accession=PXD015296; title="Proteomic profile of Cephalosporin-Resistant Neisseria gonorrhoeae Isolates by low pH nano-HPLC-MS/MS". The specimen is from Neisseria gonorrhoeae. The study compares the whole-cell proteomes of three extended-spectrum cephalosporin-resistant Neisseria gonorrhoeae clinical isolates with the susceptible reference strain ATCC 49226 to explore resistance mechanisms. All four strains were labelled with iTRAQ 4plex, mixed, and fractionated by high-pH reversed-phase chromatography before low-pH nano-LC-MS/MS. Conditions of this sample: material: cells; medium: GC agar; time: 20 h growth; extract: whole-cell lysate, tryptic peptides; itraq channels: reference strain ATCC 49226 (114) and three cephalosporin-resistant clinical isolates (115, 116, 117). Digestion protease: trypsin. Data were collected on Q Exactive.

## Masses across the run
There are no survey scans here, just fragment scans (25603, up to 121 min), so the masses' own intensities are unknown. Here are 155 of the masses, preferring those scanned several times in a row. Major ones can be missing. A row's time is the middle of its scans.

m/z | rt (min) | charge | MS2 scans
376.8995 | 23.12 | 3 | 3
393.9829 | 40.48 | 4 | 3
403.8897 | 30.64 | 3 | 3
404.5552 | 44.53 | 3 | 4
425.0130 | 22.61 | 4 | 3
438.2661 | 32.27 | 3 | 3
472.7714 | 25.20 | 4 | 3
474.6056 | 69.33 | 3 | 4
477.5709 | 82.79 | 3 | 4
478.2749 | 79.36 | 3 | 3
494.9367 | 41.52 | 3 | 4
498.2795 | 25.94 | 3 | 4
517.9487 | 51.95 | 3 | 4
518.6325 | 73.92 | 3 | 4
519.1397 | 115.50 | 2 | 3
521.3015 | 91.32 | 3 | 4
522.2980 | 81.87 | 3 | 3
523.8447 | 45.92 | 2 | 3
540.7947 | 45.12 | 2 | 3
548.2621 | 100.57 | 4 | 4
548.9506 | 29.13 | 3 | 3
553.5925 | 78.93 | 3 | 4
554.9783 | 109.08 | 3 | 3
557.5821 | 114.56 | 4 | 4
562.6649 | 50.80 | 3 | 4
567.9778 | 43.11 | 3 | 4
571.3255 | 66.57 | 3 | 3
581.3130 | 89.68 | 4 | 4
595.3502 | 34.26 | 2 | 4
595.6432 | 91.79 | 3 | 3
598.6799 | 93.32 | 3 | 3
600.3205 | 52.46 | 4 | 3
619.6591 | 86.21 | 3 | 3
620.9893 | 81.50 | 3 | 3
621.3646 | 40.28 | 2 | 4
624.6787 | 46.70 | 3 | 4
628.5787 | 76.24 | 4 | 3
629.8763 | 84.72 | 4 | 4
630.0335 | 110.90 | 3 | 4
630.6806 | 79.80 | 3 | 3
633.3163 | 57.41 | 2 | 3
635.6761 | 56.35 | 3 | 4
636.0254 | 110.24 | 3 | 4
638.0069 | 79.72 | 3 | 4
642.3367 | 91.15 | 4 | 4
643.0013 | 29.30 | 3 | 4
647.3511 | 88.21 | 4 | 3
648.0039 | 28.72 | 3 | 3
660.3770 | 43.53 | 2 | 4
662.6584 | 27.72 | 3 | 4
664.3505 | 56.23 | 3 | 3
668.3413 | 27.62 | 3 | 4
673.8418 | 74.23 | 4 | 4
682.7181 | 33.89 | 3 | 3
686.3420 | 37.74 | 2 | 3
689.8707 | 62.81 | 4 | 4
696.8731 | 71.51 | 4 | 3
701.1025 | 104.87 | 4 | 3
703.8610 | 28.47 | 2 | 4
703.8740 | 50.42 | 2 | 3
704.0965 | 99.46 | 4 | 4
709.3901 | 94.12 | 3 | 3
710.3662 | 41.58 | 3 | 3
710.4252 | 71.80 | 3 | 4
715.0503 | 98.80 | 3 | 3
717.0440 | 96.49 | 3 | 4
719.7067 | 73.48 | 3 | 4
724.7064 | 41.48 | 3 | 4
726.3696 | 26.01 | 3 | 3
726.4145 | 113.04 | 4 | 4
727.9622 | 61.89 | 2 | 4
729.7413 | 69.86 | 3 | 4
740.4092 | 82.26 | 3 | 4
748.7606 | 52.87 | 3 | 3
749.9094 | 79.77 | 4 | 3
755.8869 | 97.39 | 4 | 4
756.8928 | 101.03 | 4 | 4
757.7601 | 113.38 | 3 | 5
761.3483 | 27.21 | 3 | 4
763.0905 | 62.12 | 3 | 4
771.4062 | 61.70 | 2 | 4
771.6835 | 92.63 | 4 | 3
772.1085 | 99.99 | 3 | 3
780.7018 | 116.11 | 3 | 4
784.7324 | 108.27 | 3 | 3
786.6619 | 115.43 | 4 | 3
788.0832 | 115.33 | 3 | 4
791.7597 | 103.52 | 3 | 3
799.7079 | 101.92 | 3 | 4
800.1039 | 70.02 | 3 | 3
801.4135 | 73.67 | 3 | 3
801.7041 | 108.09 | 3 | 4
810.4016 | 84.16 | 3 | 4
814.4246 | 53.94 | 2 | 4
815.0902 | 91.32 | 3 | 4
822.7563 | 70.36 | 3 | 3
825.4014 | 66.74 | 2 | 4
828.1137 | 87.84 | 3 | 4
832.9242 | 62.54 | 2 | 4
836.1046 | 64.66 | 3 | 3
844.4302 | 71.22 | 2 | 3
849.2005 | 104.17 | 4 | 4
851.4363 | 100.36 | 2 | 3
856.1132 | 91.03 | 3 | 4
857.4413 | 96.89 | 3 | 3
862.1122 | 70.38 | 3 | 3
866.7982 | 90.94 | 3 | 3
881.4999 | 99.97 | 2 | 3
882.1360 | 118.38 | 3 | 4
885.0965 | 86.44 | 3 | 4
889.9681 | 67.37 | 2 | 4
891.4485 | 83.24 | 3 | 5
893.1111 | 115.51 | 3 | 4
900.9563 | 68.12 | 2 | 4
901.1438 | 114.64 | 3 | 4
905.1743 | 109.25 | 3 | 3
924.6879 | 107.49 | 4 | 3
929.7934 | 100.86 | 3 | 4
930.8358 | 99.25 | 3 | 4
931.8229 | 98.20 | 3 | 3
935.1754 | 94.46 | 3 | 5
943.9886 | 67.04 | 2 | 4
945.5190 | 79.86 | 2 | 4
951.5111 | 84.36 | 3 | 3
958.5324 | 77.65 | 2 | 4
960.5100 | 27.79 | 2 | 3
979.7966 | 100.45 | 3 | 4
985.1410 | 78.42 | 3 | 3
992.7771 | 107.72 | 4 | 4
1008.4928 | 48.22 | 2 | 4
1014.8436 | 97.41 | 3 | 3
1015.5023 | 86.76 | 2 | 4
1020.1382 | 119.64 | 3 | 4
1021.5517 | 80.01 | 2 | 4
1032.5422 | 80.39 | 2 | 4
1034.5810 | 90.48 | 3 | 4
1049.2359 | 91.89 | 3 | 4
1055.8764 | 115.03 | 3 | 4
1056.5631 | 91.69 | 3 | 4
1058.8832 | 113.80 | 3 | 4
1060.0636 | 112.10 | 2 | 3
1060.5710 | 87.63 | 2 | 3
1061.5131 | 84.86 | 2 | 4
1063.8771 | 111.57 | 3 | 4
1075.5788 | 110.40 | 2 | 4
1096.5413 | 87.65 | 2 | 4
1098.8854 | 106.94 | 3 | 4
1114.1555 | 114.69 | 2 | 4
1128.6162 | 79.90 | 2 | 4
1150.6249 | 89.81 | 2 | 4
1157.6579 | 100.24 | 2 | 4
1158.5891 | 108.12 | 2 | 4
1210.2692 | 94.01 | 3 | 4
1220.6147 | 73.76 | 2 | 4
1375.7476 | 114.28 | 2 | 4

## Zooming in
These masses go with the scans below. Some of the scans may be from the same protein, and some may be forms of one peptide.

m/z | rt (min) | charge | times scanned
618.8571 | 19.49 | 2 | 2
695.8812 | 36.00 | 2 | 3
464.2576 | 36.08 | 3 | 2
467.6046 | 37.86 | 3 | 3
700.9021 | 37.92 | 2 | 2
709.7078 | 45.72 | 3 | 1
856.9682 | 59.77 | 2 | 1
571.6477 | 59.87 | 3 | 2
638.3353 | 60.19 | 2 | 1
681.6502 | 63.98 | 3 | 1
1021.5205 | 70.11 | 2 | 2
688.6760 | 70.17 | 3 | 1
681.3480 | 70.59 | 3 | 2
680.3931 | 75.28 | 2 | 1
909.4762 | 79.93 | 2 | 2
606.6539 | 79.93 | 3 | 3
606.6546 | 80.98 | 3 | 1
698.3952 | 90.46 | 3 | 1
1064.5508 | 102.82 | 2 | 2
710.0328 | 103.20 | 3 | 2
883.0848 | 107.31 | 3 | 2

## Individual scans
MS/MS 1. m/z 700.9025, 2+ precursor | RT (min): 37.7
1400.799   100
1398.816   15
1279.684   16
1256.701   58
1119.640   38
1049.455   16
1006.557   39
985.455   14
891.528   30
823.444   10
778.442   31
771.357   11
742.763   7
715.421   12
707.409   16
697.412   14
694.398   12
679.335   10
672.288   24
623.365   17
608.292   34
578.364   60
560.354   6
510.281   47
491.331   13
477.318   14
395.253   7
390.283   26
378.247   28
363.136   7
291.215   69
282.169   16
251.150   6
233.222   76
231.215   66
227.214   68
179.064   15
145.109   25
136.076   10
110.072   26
Likeliest peptide: (itraq4)-HLDLAESTVK(itraq4)
Est. probability: 0.99
Other possibilities: none
Assigned peaks: 110.072: Imm-H, 145.109: tag ion, 282.169: b1, 291.215: y1, 390.283: y2, 395.253: b2, 491.331: y3, 510.281: b3, 560.354: y4-18, 578.364: y4, 623.365: b4, 694.398: b5, 707.409: y5, 778.442: y6, 823.444: b6, 891.528: y7, 1006.557: y8, 1119.640: y9, 1400.799: parent
Likely also present: (itraq4)-M(ox)QHDVYDYTAHTVSK(itraq4), 3+, precursor 700.34. Ions: 378.247: y2, 477.318: y3, 672.288: b4, 715.421: y5, 771.357: b5, 1049.455: b7

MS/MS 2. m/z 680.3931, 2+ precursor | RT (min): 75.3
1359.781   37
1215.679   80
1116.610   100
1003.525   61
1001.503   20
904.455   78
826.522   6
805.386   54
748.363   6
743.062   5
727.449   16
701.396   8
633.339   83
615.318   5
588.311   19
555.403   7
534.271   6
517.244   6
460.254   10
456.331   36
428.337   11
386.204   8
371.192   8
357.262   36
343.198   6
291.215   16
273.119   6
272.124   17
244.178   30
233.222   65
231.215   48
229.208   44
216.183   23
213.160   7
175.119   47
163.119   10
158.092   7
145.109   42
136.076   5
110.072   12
Likeliest peptide: (itraq4)-VLVVGDVMLDR
Est. probability: 0.99
Other possibilities: none
Assigned peaks: 145.109: tag ion, 158.092: y1-17, 175.119: y1, 213.160: internal LV, 216.183: a1, 244.178: b1, 272.124: internal VGD, 273.119: y2-17, 357.262: b2, 371.192: internal VVGD, 386.204: y3-17, 428.337: a3, 456.331: b3, 517.244: y4-17, 534.271: y4, 555.403: b4, 633.339: y5, 727.449: b6, 748.363: y6, 805.386: y7, 826.522: b7, 904.455: y8, 1003.525: y9, 1116.610: y10, 1359.781: parent

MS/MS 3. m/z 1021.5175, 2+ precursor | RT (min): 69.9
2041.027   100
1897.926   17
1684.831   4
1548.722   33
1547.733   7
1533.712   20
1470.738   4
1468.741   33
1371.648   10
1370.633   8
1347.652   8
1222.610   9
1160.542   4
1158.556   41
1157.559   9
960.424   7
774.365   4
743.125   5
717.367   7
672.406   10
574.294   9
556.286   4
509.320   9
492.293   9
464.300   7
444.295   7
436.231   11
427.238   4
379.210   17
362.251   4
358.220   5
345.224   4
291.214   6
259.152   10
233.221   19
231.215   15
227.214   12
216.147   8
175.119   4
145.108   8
Likeliest peptide: (itraq4)-VTVLDPDPNAPAAEFADR
Est. probability: 0.90
Other possibilities: none
Assigned peaks: 145.108: tag ion, 175.119: y1, 345.224: b2, 444.295: b3, 672.406: b5, 1158.556: y11, 1370.633: y13, 1371.648: y13+i

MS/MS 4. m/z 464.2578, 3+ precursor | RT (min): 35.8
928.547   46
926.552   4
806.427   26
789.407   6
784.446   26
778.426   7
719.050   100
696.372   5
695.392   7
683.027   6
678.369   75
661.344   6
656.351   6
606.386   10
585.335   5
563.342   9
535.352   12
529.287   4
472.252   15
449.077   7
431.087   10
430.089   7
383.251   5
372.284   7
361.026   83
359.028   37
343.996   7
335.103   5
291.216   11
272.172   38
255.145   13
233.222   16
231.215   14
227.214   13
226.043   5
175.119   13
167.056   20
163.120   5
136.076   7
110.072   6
Likeliest peptide: (itraq4)-RVYDQLAEPR
Est. probability: 0.99
Other possibilities: none
Assigned peaks: 136.076: Imm-Y, 175.119: y1, 255.145: y2-17, 272.172: y2, 372.284: a2, 383.251: b2-17, 472.252: y4, 535.352: a3, 563.342: b3, 585.335: y5, 661.344: b4-17, 678.369: b4, 696.372: y6-17, 789.407: b5-17, 806.427: b5

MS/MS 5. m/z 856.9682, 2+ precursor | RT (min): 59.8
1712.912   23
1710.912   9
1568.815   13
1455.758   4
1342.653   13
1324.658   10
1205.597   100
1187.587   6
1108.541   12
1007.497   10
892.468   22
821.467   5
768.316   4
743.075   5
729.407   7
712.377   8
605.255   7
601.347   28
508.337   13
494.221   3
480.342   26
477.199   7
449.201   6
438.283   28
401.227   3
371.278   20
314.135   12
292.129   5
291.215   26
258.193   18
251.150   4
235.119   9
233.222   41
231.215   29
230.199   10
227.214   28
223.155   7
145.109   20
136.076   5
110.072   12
Likeliest peptide: (itraq4)-ILHPTDYQYFK(itraq4)
Est. probability: 0.99
Other possibilities: none
Assigned peaks: 110.072: Imm-H, 136.076: Imm-Y, 145.109: tag ion, 223.155: internal LH-28, 230.199: a1, 235.119: internal HP, 251.150: internal LH, 258.193: b1, 291.215: y1, 292.129: internal YQ, 314.135: internal PTD, 371.278: b2, 438.283: y2, 477.199: internal PTDY, 480.342: a3, 508.337: b3, 601.347: y3, 605.255: internal PTDYQ, 712.377: y4-17, 729.407: y4, 768.316: internal PTDYQY, 821.467: b6, 892.468: y5, 1007.497: y6, 1108.541: y7, 1187.587: y8-18, 1205.597: y8, 1342.653: y9

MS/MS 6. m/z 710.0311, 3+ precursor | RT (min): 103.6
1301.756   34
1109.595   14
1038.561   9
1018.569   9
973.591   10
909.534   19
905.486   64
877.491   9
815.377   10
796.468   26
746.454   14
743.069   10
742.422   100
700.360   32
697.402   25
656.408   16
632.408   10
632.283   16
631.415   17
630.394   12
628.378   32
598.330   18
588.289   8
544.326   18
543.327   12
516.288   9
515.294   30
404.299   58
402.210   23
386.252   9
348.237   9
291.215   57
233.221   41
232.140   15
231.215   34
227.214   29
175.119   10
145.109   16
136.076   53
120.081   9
Likeliest peptide: (itraq4)-LQPDVVLLDLDMPGMN(deam)GR
Est. probability: 0.70
Other possibilities: none
Assigned peaks: 145.109: tag ion, 175.119: y1, 232.140: y2, 386.252: b2, 598.330: b4, 632.283: y6, 697.402: b5, 796.468: b6

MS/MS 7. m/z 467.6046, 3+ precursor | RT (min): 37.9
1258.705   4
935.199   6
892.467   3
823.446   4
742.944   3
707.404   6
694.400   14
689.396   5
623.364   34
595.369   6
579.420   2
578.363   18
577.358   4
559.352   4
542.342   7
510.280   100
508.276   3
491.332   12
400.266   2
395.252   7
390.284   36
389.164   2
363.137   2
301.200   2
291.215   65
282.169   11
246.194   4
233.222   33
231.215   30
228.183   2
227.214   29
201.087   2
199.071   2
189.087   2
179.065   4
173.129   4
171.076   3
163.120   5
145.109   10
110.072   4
Same neutral mass as scan 1, in a different charge state and at about the same time. The peaks in common include that scan's b4, b5, b6, y1, y2, y3, y4 and y5.
Likeliest peptide: (itraq4)-HLDLAESTVK(itraq4)
Est. probability: 0.99
Other possibilities: none
Assigned peaks: 110.072: Imm-H, 145.109: tag ion, 171.076: internal ST-18, 189.087: internal ST, 201.087: internal AE, 282.169: b1, 291.215: y1, 389.164: internal AEST, 390.284: y2, 395.252: b2, 491.332: y3, 510.280: b3, 578.363: y4, 595.369: a4, 623.364: b4, 689.396: y5-18, 694.400: b5, 707.404: y5, 823.446: b6, 892.467: b7-18

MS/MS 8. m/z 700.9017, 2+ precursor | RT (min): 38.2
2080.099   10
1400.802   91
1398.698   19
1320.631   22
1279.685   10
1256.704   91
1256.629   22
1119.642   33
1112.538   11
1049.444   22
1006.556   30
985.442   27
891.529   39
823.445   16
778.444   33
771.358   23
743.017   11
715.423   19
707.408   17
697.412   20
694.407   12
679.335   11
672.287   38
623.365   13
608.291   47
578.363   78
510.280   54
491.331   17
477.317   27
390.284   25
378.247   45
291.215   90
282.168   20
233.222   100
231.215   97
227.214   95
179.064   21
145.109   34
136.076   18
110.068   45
Same precursor as scan 1. The peaks in common include scan 1's y2, y3, y4, y5, y6, y7, y8 and y9.
Likeliest peptide: (itraq4)-HLDLAESTVK(itraq4)
Est. probability: 0.99
Other possibilities: none
Assigned peaks: 145.109: tag ion, 282.168: b1, 291.215: y1, 390.284: y2, 491.331: y3, 510.280: b3, 578.363: y4, 623.365: b4, 694.407: b5, 707.408: y5, 778.444: y6, 823.445: b6, 891.529: y7, 1006.556: y8, 1119.642: y9, 1400.802: parent
Likely also present: (itraq4)-M(ox)QHDVYDYTAHTVSK(itraq4), 3+, precursor 700.34. Ions: 378.247: y2, 477.317: y3, 672.287: b4, 715.423: y5, 771.358: b5, 1049.444: b7

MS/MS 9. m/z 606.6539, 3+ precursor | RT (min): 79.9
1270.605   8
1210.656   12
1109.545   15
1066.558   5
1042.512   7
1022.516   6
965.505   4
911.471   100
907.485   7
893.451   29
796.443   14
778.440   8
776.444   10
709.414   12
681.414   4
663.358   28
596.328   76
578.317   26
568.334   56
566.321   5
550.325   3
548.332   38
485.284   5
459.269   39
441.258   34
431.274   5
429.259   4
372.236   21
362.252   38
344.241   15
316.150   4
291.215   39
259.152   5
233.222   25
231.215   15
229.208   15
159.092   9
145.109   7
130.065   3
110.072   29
Likeliest peptide: (itraq4)-GGLSHISDMIDWAK(itraq4)
Est. probability: 0.99
Other possibilities: none
Assigned peaks: 110.072: Imm-H, 145.109: tag ion, 159.092: Imm-W, 259.152: b2, 291.215: y1, 316.150: internal ISD, 344.241: a3, 362.252: y2, 372.236: b3, 431.274: a4, 441.258: b4-18, 459.269: b4, 548.332: y3, 568.334: a5, 578.317: b5-18, 596.328: b5, 663.358: y4, 681.414: a6, 709.414: b6, 776.444: y5, 778.440: b7-18, 796.443: b7, 907.485: y6, 911.471: b8, 1022.516: y7, 1042.512: b9, 1109.545: y8

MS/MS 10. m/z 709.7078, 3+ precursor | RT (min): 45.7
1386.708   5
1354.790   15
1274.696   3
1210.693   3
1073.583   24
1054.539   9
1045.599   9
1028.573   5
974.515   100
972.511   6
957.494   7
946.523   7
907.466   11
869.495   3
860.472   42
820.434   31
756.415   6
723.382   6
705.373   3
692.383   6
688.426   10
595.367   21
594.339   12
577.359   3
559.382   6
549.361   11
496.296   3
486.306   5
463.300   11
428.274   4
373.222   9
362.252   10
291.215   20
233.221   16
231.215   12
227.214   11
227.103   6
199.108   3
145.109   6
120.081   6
Likeliest peptide: (itraq4)-K(itraq4)AAEGDNVFSPEMTAK(itraq4)
Est. probability: 0.99
Other possibilities: none
Assigned peaks: 120.081: Imm-F, 145.109: tag ion, 199.108: internal PE-28, 227.103: internal PE, 291.215: y1, 362.252: y2, 373.222: b5^2, 463.300: y3, 559.382: b3, 594.339: y4, 688.426: b4, 705.373: y5-18, 723.382: y5, 820.434: y6, 860.472: b6, 907.466: y7, 946.523: a7, 957.494: b7-17, 974.515: b7, 1054.539: y8, 1073.583: b8

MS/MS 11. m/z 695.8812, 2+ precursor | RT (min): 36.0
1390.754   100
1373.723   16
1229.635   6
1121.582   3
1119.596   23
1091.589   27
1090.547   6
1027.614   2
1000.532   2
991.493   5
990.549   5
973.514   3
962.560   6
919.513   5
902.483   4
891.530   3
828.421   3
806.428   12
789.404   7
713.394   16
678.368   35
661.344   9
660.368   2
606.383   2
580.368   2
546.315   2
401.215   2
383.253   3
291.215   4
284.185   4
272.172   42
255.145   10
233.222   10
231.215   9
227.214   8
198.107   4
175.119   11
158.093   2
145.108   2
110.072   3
Same neutral mass as scan 4, at another charge and at about the same time. Shared peaks include scan 4's b4, b5, y1 and y2.
Likeliest peptide: (itraq4)-RVYDQLAEPR
Est. probability: 0.99
Other possibilities: none
Assigned peaks: 145.108: tag ion, 158.093: y1-17, 175.119: y1, 255.145: y2-17, 272.172: y2, 383.253: b2-17, 401.215: y3, 546.315: b3-17, 661.344: b4-17, 678.368: b4, 713.394: y6, 789.404: b5-17, 806.428: b5, 828.421: y7, 902.483: b6-17, 919.513: b6, 962.560: a7, 973.514: b7-17, 990.549: b7, 991.493: y8, 1090.547: y9, 1091.589: a8, 1119.596: b8, 1390.754: parent

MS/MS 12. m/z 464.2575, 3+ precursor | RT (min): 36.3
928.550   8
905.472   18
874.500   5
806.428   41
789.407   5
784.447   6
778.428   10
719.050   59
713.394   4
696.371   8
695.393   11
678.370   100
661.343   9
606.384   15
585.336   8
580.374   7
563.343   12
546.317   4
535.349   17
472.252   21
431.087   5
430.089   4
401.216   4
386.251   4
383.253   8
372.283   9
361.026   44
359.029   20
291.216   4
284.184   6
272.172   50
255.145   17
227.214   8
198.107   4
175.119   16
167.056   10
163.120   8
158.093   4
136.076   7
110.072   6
Same precursor as scan 4. The peaks in common include scan 4's b3, b4, b5, y1, y2, y4 and y5.
Likeliest peptide: (itraq4)-RVYDQLAEPR
Est. probability: 0.99
Other possibilities: none
Assigned peaks: 136.076: Imm-Y, 158.093: y1-17, 175.119: y1, 255.145: y2-17, 272.172: y2, 372.283: a2, 383.253: b2-17, 401.216: y3, 472.252: y4, 535.349: a3, 546.317: b3-17, 563.343: b3, 585.336: y5, 661.343: b4-17, 678.370: b4, 696.371: y6-17, 713.394: y6, 778.428: a5, 789.407: b5-17, 806.428: b5

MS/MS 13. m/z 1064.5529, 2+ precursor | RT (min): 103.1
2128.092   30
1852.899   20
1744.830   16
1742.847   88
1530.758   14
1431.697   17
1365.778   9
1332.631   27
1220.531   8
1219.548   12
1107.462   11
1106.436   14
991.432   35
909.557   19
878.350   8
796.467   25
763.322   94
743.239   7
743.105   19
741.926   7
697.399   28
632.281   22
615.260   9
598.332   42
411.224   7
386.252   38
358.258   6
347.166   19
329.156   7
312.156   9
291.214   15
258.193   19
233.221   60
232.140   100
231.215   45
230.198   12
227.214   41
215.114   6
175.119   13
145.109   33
Likeliest peptide: (itraq4)-LQPDVVLLDLDMPGMN(deam)GR
Est. probability: 0.99
Other possibilities: none
Assigned peaks: 145.109: tag ion, 175.119: y1, 215.114: y2-17, 230.198: a1, 232.140: y2, 258.193: b1, 312.156: internal PDV, 329.156: y3-18, 347.166: y3, 358.258: a2, 386.252: b2, 411.224: internal PDVV, 598.332: b4, 615.260: y6-17, 632.281: y6, 697.399: b5, 763.322: y7, 796.467: b6, 878.350: y8, 909.557: b7, 991.432: y9, 1219.548: y11, 1332.631: y12, 1365.778: b11, 1431.697: y13, 1530.758: y14, 1742.847: y16, 1852.899: y17-18, 2128.092: parent

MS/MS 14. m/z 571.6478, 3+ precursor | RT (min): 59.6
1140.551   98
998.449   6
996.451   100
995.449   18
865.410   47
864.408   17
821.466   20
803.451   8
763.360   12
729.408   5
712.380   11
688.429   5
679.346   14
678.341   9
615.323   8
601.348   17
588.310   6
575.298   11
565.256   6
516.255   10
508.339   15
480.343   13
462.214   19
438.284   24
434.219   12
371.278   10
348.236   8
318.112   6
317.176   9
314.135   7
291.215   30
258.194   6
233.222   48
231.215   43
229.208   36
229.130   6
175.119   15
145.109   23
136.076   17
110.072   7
Same neutral mass as scan 5, at another charge and at about the same time. Recurring here: that scan's b1, b2, b3, b6, y1, y2, y3 and y4.
Likeliest peptide: (itraq4)-ILHPTDYQYFK(itraq4)
Est. probability: 0.99
Other possibilities: none
Assigned peaks: 110.072: Imm-H, 136.076: Imm-Y, 145.109: tag ion, 258.194: b1, 291.215: y1, 314.135: internal PTD, 371.278: b2, 438.284: y2, 480.343: a3, 508.339: b3, 601.348: y3, 688.429: b5-18, 712.380: y4-17, 729.408: y4, 803.451: b6-18, 821.466: b6
Likely also present: (itraq4)-MGELMGMAR, 2+, precursor 570.28. Ions: 175.119: y1, 434.219: y4, 462.214: b3, 565.256: y5, 575.298: b4, 678.341: y6, 763.360: b6, 864.408: y8

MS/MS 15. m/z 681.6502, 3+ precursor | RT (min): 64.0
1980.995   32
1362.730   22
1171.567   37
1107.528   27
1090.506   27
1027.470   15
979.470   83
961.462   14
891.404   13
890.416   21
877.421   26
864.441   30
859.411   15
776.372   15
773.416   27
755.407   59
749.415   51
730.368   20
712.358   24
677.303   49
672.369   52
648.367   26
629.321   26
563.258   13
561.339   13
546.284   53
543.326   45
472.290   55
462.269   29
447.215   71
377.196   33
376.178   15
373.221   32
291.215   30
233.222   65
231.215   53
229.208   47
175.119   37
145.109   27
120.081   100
Likeliest peptide: (itraq4)-C(cam)AAVTTEFENVNADAMR
Est. probability: 0.99
Other possibilities: none
Assigned peaks: 120.081: Imm-F, 145.109: tag ion, 175.119: y1, 376.178: b2, 377.196: y3, 447.215: b3, 546.284: b4, 563.258: y5, 629.321: b5-18, 677.303: y6, 730.368: b6-18, 776.372: y7, 859.411: b7-18, 877.421: b7, 890.416: y8

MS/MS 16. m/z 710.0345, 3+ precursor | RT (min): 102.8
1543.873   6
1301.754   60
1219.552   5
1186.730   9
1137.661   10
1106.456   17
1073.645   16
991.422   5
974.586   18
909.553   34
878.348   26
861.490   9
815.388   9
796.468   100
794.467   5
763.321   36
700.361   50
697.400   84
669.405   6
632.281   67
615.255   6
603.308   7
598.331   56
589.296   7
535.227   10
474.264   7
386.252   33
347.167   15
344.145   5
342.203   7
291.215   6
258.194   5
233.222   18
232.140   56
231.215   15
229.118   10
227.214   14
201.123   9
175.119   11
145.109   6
The same neutral mass as scan 13, at another charge and at about the same time. Shared peaks include scan 13's b7, y1, y2, y3, y6, y7, y8 and y11.
Likeliest peptide: (itraq4)-LQPDVVLLDLDMPGMN(deam)GR
Est. probability: 0.99
Other possibilities: none
Assigned peaks: 145.109: tag ion, 175.119: y1, 201.123: internal LD-28, 229.118: internal LD, 232.140: y2, 258.194: b1, 342.203: internal LLD, 344.145: internal DLD, 347.167: y3, 386.252: b2, 535.227: y5, 598.331: b4, 615.255: y6-17, 632.281: y6, 669.405: a5, 697.400: b5, 763.321: y7, 796.468: b6, 878.348: y8, 909.553: b7, 1106.456: y10, 1137.661: b9, 1219.552: y11

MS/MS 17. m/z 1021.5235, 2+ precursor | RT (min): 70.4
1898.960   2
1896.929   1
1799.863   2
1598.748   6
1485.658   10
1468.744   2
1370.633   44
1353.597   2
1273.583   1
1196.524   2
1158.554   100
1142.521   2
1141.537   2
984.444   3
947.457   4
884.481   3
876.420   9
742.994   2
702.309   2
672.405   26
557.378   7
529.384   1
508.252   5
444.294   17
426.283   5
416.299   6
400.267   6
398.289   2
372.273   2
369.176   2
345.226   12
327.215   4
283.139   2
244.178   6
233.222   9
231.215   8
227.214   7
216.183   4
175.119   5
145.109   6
Same precursor as scan 3. Recurring here: scan 3's b2, b3, b5, y1, y11 and y13.
Likeliest peptide: (itraq4)-VTVLDPDPNAPAAEFADR
Est. probability: 0.99
Other possibilities: none
Assigned peaks: 145.109: tag ion, 175.119: y1, 216.183: a1, 244.178: b1, 283.139: internal PNA, 327.215: b2-18, 345.226: b2, 369.176: internal PAAE, 416.299: a3, 426.283: b3-18, 444.294: b3, 508.252: y4, 529.384: a4, 557.378: b4, 672.405: b5, 876.420: y8, 884.481: b7, 947.457: y9, 1141.537: y11-17, 1158.554: y11, 1273.583: y12, 1353.597: y13-17, 1370.633: y13, 1485.658: y14, 1598.748: y15

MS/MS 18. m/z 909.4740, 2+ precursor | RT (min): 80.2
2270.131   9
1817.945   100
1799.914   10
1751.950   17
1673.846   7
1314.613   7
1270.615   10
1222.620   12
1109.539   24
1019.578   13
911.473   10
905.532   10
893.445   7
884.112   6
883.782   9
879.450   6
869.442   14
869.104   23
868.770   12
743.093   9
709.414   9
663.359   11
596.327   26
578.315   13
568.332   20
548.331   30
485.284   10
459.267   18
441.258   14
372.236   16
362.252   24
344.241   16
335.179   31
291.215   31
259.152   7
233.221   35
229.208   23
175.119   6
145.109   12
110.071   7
The same neutral mass as scan 9, in a different charge state and at about the same time. Recurring here: scan 9's b5, b6, b8, y1, y2, y3, y4 and y8.
Likeliest peptide: (itraq4)-GGLSHISDMIDWAK(itraq4)
Est. probability: 0.99
Other possibilities: none
Assigned peaks: 110.071: Imm-H, 145.109: tag ion, 259.152: b2, 291.215: y1, 344.241: a3, 362.252: y2, 372.236: b3, 441.258: b4-18, 459.267: b4, 548.331: y3, 568.332: a5, 578.315: b5-18, 596.327: b5, 663.359: y4, 709.414: b6, 911.473: b8, 1109.539: y8, 1222.620: y9, 1270.615: b11, 1817.945: parent

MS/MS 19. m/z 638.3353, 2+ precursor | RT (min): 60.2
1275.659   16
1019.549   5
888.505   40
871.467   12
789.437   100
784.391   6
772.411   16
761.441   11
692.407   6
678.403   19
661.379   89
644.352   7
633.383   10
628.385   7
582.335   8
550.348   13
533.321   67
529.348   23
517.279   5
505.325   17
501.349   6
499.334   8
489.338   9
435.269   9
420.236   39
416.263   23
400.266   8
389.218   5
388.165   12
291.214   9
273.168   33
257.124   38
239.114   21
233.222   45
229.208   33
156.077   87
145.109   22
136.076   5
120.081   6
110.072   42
Likeliest peptide: (itraq4)-QFLQQVMTH
Est. probability: 0.99
Other possibilities: none
Assigned peaks: 110.072: Imm-H, 120.081: Imm-F, 145.109: tag ion, 156.077: y1, 239.114: y2-18, 257.124: y2, 273.168: b1, 388.165: y3, 389.218: internal FLQ, 420.236: b2, 505.325: a3, 517.279: internal FLQQ, 533.321: b3, 633.383: a4, 644.352: b4-17, 661.379: b4, 761.441: a5, 772.411: b5-17, 789.437: b5, 888.505: b6, 1019.549: b7, 1275.659: parent

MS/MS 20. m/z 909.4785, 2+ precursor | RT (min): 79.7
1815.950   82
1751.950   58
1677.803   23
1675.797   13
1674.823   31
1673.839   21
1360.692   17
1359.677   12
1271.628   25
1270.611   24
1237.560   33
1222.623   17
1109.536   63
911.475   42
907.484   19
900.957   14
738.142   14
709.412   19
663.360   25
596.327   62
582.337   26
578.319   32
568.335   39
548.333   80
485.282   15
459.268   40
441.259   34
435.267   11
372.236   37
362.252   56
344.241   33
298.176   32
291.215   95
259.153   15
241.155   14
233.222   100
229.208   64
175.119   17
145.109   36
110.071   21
The same neutral mass as scan 9, in a different charge state and at about the same time. The peaks in common include scan 9's b6, b8, y1, y2, y3, y4, y6 and y8.
Likeliest peptide: (itraq4)-GGLSHISDMIDWAK(itraq4)
Est. probability: 0.99
Other possibilities: none
Assigned peaks: 110.071: Imm-H, 145.109: tag ion, 259.153: b2, 291.215: y1, 344.241: a3, 362.252: y2, 372.236: b3, 441.259: b4-18, 459.268: b4, 548.333: y3, 568.335: a5, 578.319: b5-18, 596.327: b5, 663.360: y4, 709.412: b6, 900.957: parent-17^2, 907.484: y6, 911.475: b8, 1109.536: y8, 1222.623: y9, 1270.611: b11, 1359.677: y10

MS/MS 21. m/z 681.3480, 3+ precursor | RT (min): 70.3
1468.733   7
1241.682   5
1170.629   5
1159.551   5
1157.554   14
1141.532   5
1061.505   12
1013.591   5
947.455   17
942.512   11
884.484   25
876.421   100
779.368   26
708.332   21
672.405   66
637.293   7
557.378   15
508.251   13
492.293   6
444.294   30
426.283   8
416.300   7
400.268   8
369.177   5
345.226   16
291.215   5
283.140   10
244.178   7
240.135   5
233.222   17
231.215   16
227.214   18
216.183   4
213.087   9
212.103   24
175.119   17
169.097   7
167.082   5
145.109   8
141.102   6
The same neutral mass as scan 3, at another charge and at about the same time. The peaks in common include scan 3's b2, b3, b5 and y1.
Likeliest peptide: (itraq4)-VTVLDPDPNAPAAEFADR
Est. probability: 0.99
Other possibilities: none
Assigned peaks: 141.102: internal AP-28, 145.109: tag ion, 169.097: internal AP, 175.119: y1, 212.103: internal PN, 213.087: internal DP, 216.183: a1, 240.135: internal APA, 244.178: b1, 283.140: internal PNA, 345.226: b2, 369.177: internal PAAE, 416.300: a3, 426.283: b3-18, 444.294: b3, 508.251: y4, 557.378: b4, 637.293: y5, 672.405: b5, 708.332: y6, 779.368: y7, 876.421: y8, 884.484: b7, 947.455: y9, 1061.505: y10, 1141.532: y11-17

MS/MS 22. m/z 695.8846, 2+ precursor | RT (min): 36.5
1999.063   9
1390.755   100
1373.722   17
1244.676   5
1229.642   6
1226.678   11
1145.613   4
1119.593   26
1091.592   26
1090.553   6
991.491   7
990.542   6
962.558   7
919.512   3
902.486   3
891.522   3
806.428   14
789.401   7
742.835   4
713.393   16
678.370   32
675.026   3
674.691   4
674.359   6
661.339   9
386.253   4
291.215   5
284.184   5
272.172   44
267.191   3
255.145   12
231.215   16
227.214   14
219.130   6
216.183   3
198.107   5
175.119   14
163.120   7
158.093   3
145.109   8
The same neutral mass as scan 4, at another charge. Shared peaks include that scan's b4, b5, y1 and y2.
Likeliest peptide: (itraq4)-RVYDQLAEPR
Est. probability: 0.99
Other possibilities: none
Assigned peaks: 145.109: tag ion, 158.093: y1-17, 175.119: y1, 255.145: y2-17, 272.172: y2, 661.339: b4-17, 678.370: b4, 713.393: y6, 789.401: b5-17, 806.428: b5, 891.522: a6, 902.486: b6-17, 919.512: b6, 962.558: a7, 990.542: b7, 991.491: y8, 1090.553: y9, 1091.592: a8, 1119.593: b8, 1390.755: parent

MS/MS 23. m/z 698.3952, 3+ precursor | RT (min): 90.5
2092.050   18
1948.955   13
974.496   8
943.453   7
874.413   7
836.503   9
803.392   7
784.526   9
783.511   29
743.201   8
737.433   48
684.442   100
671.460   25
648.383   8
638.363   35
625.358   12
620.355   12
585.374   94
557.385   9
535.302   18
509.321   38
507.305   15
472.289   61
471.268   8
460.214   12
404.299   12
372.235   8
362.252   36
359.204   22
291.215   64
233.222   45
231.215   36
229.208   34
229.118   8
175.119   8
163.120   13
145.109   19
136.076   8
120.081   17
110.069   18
Likeliest peptide: (itraq4)-AEDITEASAQFLPGILK(itraq4) as its M+2 isotope
Est. probability: 0.75
Other possibilities: none
Assigned peaks: 120.081: Imm-F, 145.109: tag ion, 291.215: y1, 404.299: y2, 460.214: b3, 557.385: y4-17, 671.460: y5, 784.526: y6, 803.392: b6, 874.413: b7, 943.453: b8-18

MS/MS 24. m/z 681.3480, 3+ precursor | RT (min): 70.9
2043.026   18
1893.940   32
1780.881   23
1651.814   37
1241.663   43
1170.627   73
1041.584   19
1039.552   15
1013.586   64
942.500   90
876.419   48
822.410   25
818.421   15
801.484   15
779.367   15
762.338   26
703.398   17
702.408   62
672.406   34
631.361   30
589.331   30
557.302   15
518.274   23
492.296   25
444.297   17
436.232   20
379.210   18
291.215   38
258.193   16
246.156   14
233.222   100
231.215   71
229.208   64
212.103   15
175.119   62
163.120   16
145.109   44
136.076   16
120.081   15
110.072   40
Same precursor as scan 21. The peaks in common include that scan's b3, b5, y1, y7 and y8.
Likeliest peptide: (itraq4)-VTVLDPDPNAPAAEFADR
Est. probability: 0.90
Other possibilities: none
Assigned peaks: 120.081: Imm-F, 145.109: tag ion, 175.119: y1, 444.297: b3, 672.406: b5, 762.338: y7-17, 779.367: y7, 876.419: y8

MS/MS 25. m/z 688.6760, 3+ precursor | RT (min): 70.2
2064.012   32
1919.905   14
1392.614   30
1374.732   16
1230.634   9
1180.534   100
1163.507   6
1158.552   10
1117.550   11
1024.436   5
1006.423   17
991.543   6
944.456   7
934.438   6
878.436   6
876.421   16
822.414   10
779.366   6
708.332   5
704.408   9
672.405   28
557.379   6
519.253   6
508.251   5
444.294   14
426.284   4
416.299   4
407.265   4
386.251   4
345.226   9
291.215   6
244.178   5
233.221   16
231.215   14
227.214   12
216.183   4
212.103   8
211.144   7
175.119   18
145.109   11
Compared with scan 17, the neutral mass is about 21.97 Da heavier. Recurring here: that scan's b2, b3, b4, b5, y1, y4, y8 and y11. Moved by the same mass: that scan's y13 to 1392.614.
Likeliest peptide: (itraq4)-VTVLDPDPNAPAAEFADR and a sodium ion in place of a proton (+21.982 Da), position not fixed by the fragments
Est. probability: 0.90
Other possibilities: none
Assigned peaks: 145.109: tag ion, 175.119: y1, 216.183: a1, 244.178: b1, 345.226: b2, 416.299: a3, 426.284: b3-18, 444.294: b3, 508.251: y4, 557.379: b4, 672.405: b5, 708.332: y6, 779.366: y7, 876.421: y8, 1158.552: y11, 1392.614: y13, 2064.012: parent

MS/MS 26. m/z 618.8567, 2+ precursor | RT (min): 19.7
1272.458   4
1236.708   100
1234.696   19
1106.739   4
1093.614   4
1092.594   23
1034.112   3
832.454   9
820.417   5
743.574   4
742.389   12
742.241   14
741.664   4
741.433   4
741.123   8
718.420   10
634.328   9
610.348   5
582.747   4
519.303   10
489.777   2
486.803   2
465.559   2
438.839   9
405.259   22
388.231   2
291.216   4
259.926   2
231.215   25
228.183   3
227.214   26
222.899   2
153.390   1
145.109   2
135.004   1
Likeliest peptide: (itraq4)-GFRNVNGGK(itraq4)
Est. probability: 0.55
Other possibilities: none
Assigned peaks: 145.109: tag ion, 291.216: y1, 388.231: y3-17, 405.259: y3, 519.303: y4, 610.348: parent-17^2, 718.420: b5, 832.454: b6, 1236.708: parent

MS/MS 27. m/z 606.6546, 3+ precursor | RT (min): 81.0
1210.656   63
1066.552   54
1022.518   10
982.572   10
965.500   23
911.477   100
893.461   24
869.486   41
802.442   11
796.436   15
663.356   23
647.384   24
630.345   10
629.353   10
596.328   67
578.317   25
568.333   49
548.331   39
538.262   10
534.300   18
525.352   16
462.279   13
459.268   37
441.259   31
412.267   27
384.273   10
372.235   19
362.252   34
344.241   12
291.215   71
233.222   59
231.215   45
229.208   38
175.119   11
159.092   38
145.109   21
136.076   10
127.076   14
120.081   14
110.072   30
The same neutral mass as scan 20, in a different charge state. Shared peaks include scan 20's b3, b4, b5, b8, y1, y2, y3 and y4.
Likeliest peptide: (itraq4)-GGLSHISDMIDWAK(itraq4)
Est. probability: 0.99
Other possibilities: none
Assigned peaks: 110.072: Imm-H, 145.109: tag ion, 159.092: Imm-W, 291.215: y1, 344.241: a3, 362.252: y2, 372.235: b3, 441.259: b4-18, 459.268: b4, 548.331: y3, 568.333: a5, 578.317: b5-18, 596.328: b5, 663.356: y4, 796.436: b7, 893.461: b8-18, 911.477: b8, 1022.518: y7
Likely also present: (itraq4)-GPLLTQDLWLNEK(itraq4), 3+, precursor 605.68. Ions: 412.267: b3, 525.352: b4, 534.300: y3, 647.384: y4, 869.486: b7, 982.572: b8

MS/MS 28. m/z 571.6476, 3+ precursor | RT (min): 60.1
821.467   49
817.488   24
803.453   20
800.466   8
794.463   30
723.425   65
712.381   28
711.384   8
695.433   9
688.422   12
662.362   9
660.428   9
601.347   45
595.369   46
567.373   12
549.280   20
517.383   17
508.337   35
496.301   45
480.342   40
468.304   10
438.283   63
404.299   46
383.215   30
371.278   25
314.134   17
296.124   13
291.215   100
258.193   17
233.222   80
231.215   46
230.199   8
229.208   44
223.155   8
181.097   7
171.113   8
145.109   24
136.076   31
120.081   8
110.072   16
The same precursor as scan 14. Recurring here: that scan's b1, b2, b3, b6, y1, y2 and y3.
Likeliest peptide: (itraq4)-ILHPTDYQYFK(itraq4)
Est. probability: 0.99
Other possibilities: none
Assigned peaks: 110.072: Imm-H, 120.081: Imm-F, 136.076: Imm-Y, 145.109: tag ion, 230.199: a1, 258.193: b1, 291.215: y1, 296.124: internal PTD-18, 314.134: internal PTD, 371.278: b2, 438.283: y2, 480.342: a3, 508.337: b3, 601.347: y3, 688.422: b5-18, 712.381: y4-17, 803.453: b6-18, 821.467: b6
Likely also present: (itraq4)-THLVQAVGNELLK(itraq4), 3+, precursor 570.68. Ions: 383.215: b2, 404.299: y2, 496.301: b3, 517.383: y3, 595.369: b4, 723.425: b5, 794.463: b6, 817.488: y6

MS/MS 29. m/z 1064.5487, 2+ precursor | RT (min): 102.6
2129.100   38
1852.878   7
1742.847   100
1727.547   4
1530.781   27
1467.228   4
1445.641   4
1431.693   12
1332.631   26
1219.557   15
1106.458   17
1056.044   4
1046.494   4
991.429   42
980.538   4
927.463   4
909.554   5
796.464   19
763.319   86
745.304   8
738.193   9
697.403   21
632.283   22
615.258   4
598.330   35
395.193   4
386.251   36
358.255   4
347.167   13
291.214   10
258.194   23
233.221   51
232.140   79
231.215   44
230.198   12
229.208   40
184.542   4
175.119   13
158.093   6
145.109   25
Same neutral mass as scan 16, in a different charge state and at about the same time. Shared peaks include that scan's b7, y1, y2, y3, y6, y7, y10 and y11.
Likeliest peptide: (itraq4)-LQPDVVLLDLDMPGMN(deam)GR
Est. probability: 0.99
Other possibilities: none
Assigned peaks: 145.109: tag ion, 158.093: y1-17, 175.119: y1, 230.198: a1, 232.140: y2, 258.194: b1, 347.167: y3, 358.255: a2, 386.251: b2, 598.330: b4, 615.258: y6-17, 632.283: y6, 697.403: b5, 763.319: y7, 796.464: b6, 909.554: b7, 991.429: y9, 1056.044: parent-17^2, 1106.458: y10, 1219.557: y11, 1332.631: y12, 1431.693: y13, 1530.781: y14, 1742.847: y16, 1852.878: y17-18

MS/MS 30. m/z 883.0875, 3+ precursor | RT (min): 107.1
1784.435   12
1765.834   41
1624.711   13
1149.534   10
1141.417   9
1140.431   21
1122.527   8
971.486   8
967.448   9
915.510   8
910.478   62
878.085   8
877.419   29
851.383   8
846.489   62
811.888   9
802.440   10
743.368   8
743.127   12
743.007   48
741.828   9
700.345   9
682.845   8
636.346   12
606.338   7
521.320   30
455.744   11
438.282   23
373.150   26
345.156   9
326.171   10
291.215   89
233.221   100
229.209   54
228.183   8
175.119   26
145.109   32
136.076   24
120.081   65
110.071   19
Likeliest peptide: unknown

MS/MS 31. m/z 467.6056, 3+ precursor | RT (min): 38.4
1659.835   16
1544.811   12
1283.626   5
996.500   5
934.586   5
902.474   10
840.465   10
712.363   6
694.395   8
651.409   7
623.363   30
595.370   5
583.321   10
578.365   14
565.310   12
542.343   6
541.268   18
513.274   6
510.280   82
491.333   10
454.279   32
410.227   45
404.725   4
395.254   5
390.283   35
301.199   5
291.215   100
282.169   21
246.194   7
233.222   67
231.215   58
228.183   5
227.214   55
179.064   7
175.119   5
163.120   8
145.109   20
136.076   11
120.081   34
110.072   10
Same precursor as scan 7. Shared peaks include that scan's b2, b3, b4, b5, y1, y2, y3 and y4.
Likeliest peptide: (itraq4)-HLDLAESTVK(itraq4)
Est. probability: 0.99
Other possibilities: none
Assigned peaks: 110.072: Imm-H, 145.109: tag ion, 282.169: b1, 291.215: y1, 390.283: y2, 395.254: b2, 491.333: y3, 510.280: b3, 578.365: y4, 595.370: a4, 623.363: b4, 694.395: b5

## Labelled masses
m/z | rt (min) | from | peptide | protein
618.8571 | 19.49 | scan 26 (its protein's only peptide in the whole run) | (itraq4)-GFRNVNGGK(itraq4) (uncertain) | hxuC, if the peptide is right (rests on one peptide)
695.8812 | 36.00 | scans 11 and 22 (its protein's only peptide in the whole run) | (itraq4)-RVYDQLAEPR | nuoB (rests on one peptide)
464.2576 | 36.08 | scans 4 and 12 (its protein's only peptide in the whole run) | (itraq4)-RVYDQLAEPR | nuoB (rests on one peptide)
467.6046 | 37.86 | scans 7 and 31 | (itraq4)-HLDLAESTVK(itraq4) | vraR
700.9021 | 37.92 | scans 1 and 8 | (itraq4)-HLDLAESTVK(itraq4) | vraR
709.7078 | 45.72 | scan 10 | (itraq4)-K(itraq4)AAEGDNVFSPEMTAK(itraq4) | vraR
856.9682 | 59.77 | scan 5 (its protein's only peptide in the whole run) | (itraq4)-ILHPTDYQYFK(itraq4) | nadK (rests on one peptide)
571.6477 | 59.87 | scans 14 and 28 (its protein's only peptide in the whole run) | (itraq4)-ILHPTDYQYFK(itraq4) | nadK (rests on one peptide)
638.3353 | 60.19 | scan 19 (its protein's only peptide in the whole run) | (itraq4)-QFLQQVMTH | glnQ (rests on one peptide)
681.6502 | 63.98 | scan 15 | (itraq4)-C(cam)AAVTTEFENVNADAMR | purK
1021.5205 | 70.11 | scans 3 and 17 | (itraq4)-VTVLDPDPNAPAAEFADR | purK
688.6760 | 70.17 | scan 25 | (itraq4)-VTVLDPDPNAPAAEFADR plus a sodium ion in place of a proton (+21.982 Da), site not determined | purK
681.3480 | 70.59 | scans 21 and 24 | (itraq4)-VTVLDPDPNAPAAEFADR | purK
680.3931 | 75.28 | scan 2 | (itraq4)-VLVVGDVMLDR | rfaE
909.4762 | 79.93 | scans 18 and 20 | (itraq4)-GGLSHISDMIDWAK(itraq4) | rfaE
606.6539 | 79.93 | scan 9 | (itraq4)-GGLSHISDMIDWAK(itraq4) | rfaE
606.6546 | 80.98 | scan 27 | (itraq4)-GGLSHISDMIDWAK(itraq4) | rfaE
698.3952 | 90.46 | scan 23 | (itraq4)-AEDITEASAQFLPGILK(itraq4) as its M+2 isotope (uncertain) | purK, if the peptide is right
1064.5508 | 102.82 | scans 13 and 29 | (itraq4)-LQPDVVLLDLDMPGMN(deam)GR | vraR
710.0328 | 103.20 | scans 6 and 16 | (itraq4)-LQPDVVLLDLDMPGMN(deam)GR | vraR
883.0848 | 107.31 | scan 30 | unknown | -

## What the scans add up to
- Scans 1, 7, 8, 10, 13, 16, 29 and 31: 3 peptides of NarL/NarP (vraR, A0A1D3H4Q2). These scans cover residues 47-64, 118-133 and 176-185 of its 218 residues. Scan 6 may belong here too.
- Scans 2, 9, 18, 20 and 27: 2 peptides of DP-heptose synthetase (rfaE, A0AB74E8U0). These scans cover residues 19-29 and 161-174 of its 320 residues.
- Scans 3, 15, 17, 21, 24 and 25: 2 peptides of N5-carboxyaminoimidazole ribonucleotide synthase (purK, A0AAQ1E0X6). These scans cover residues 35-52 and 70-86 of its 378 residues. Scan 23 may belong here too.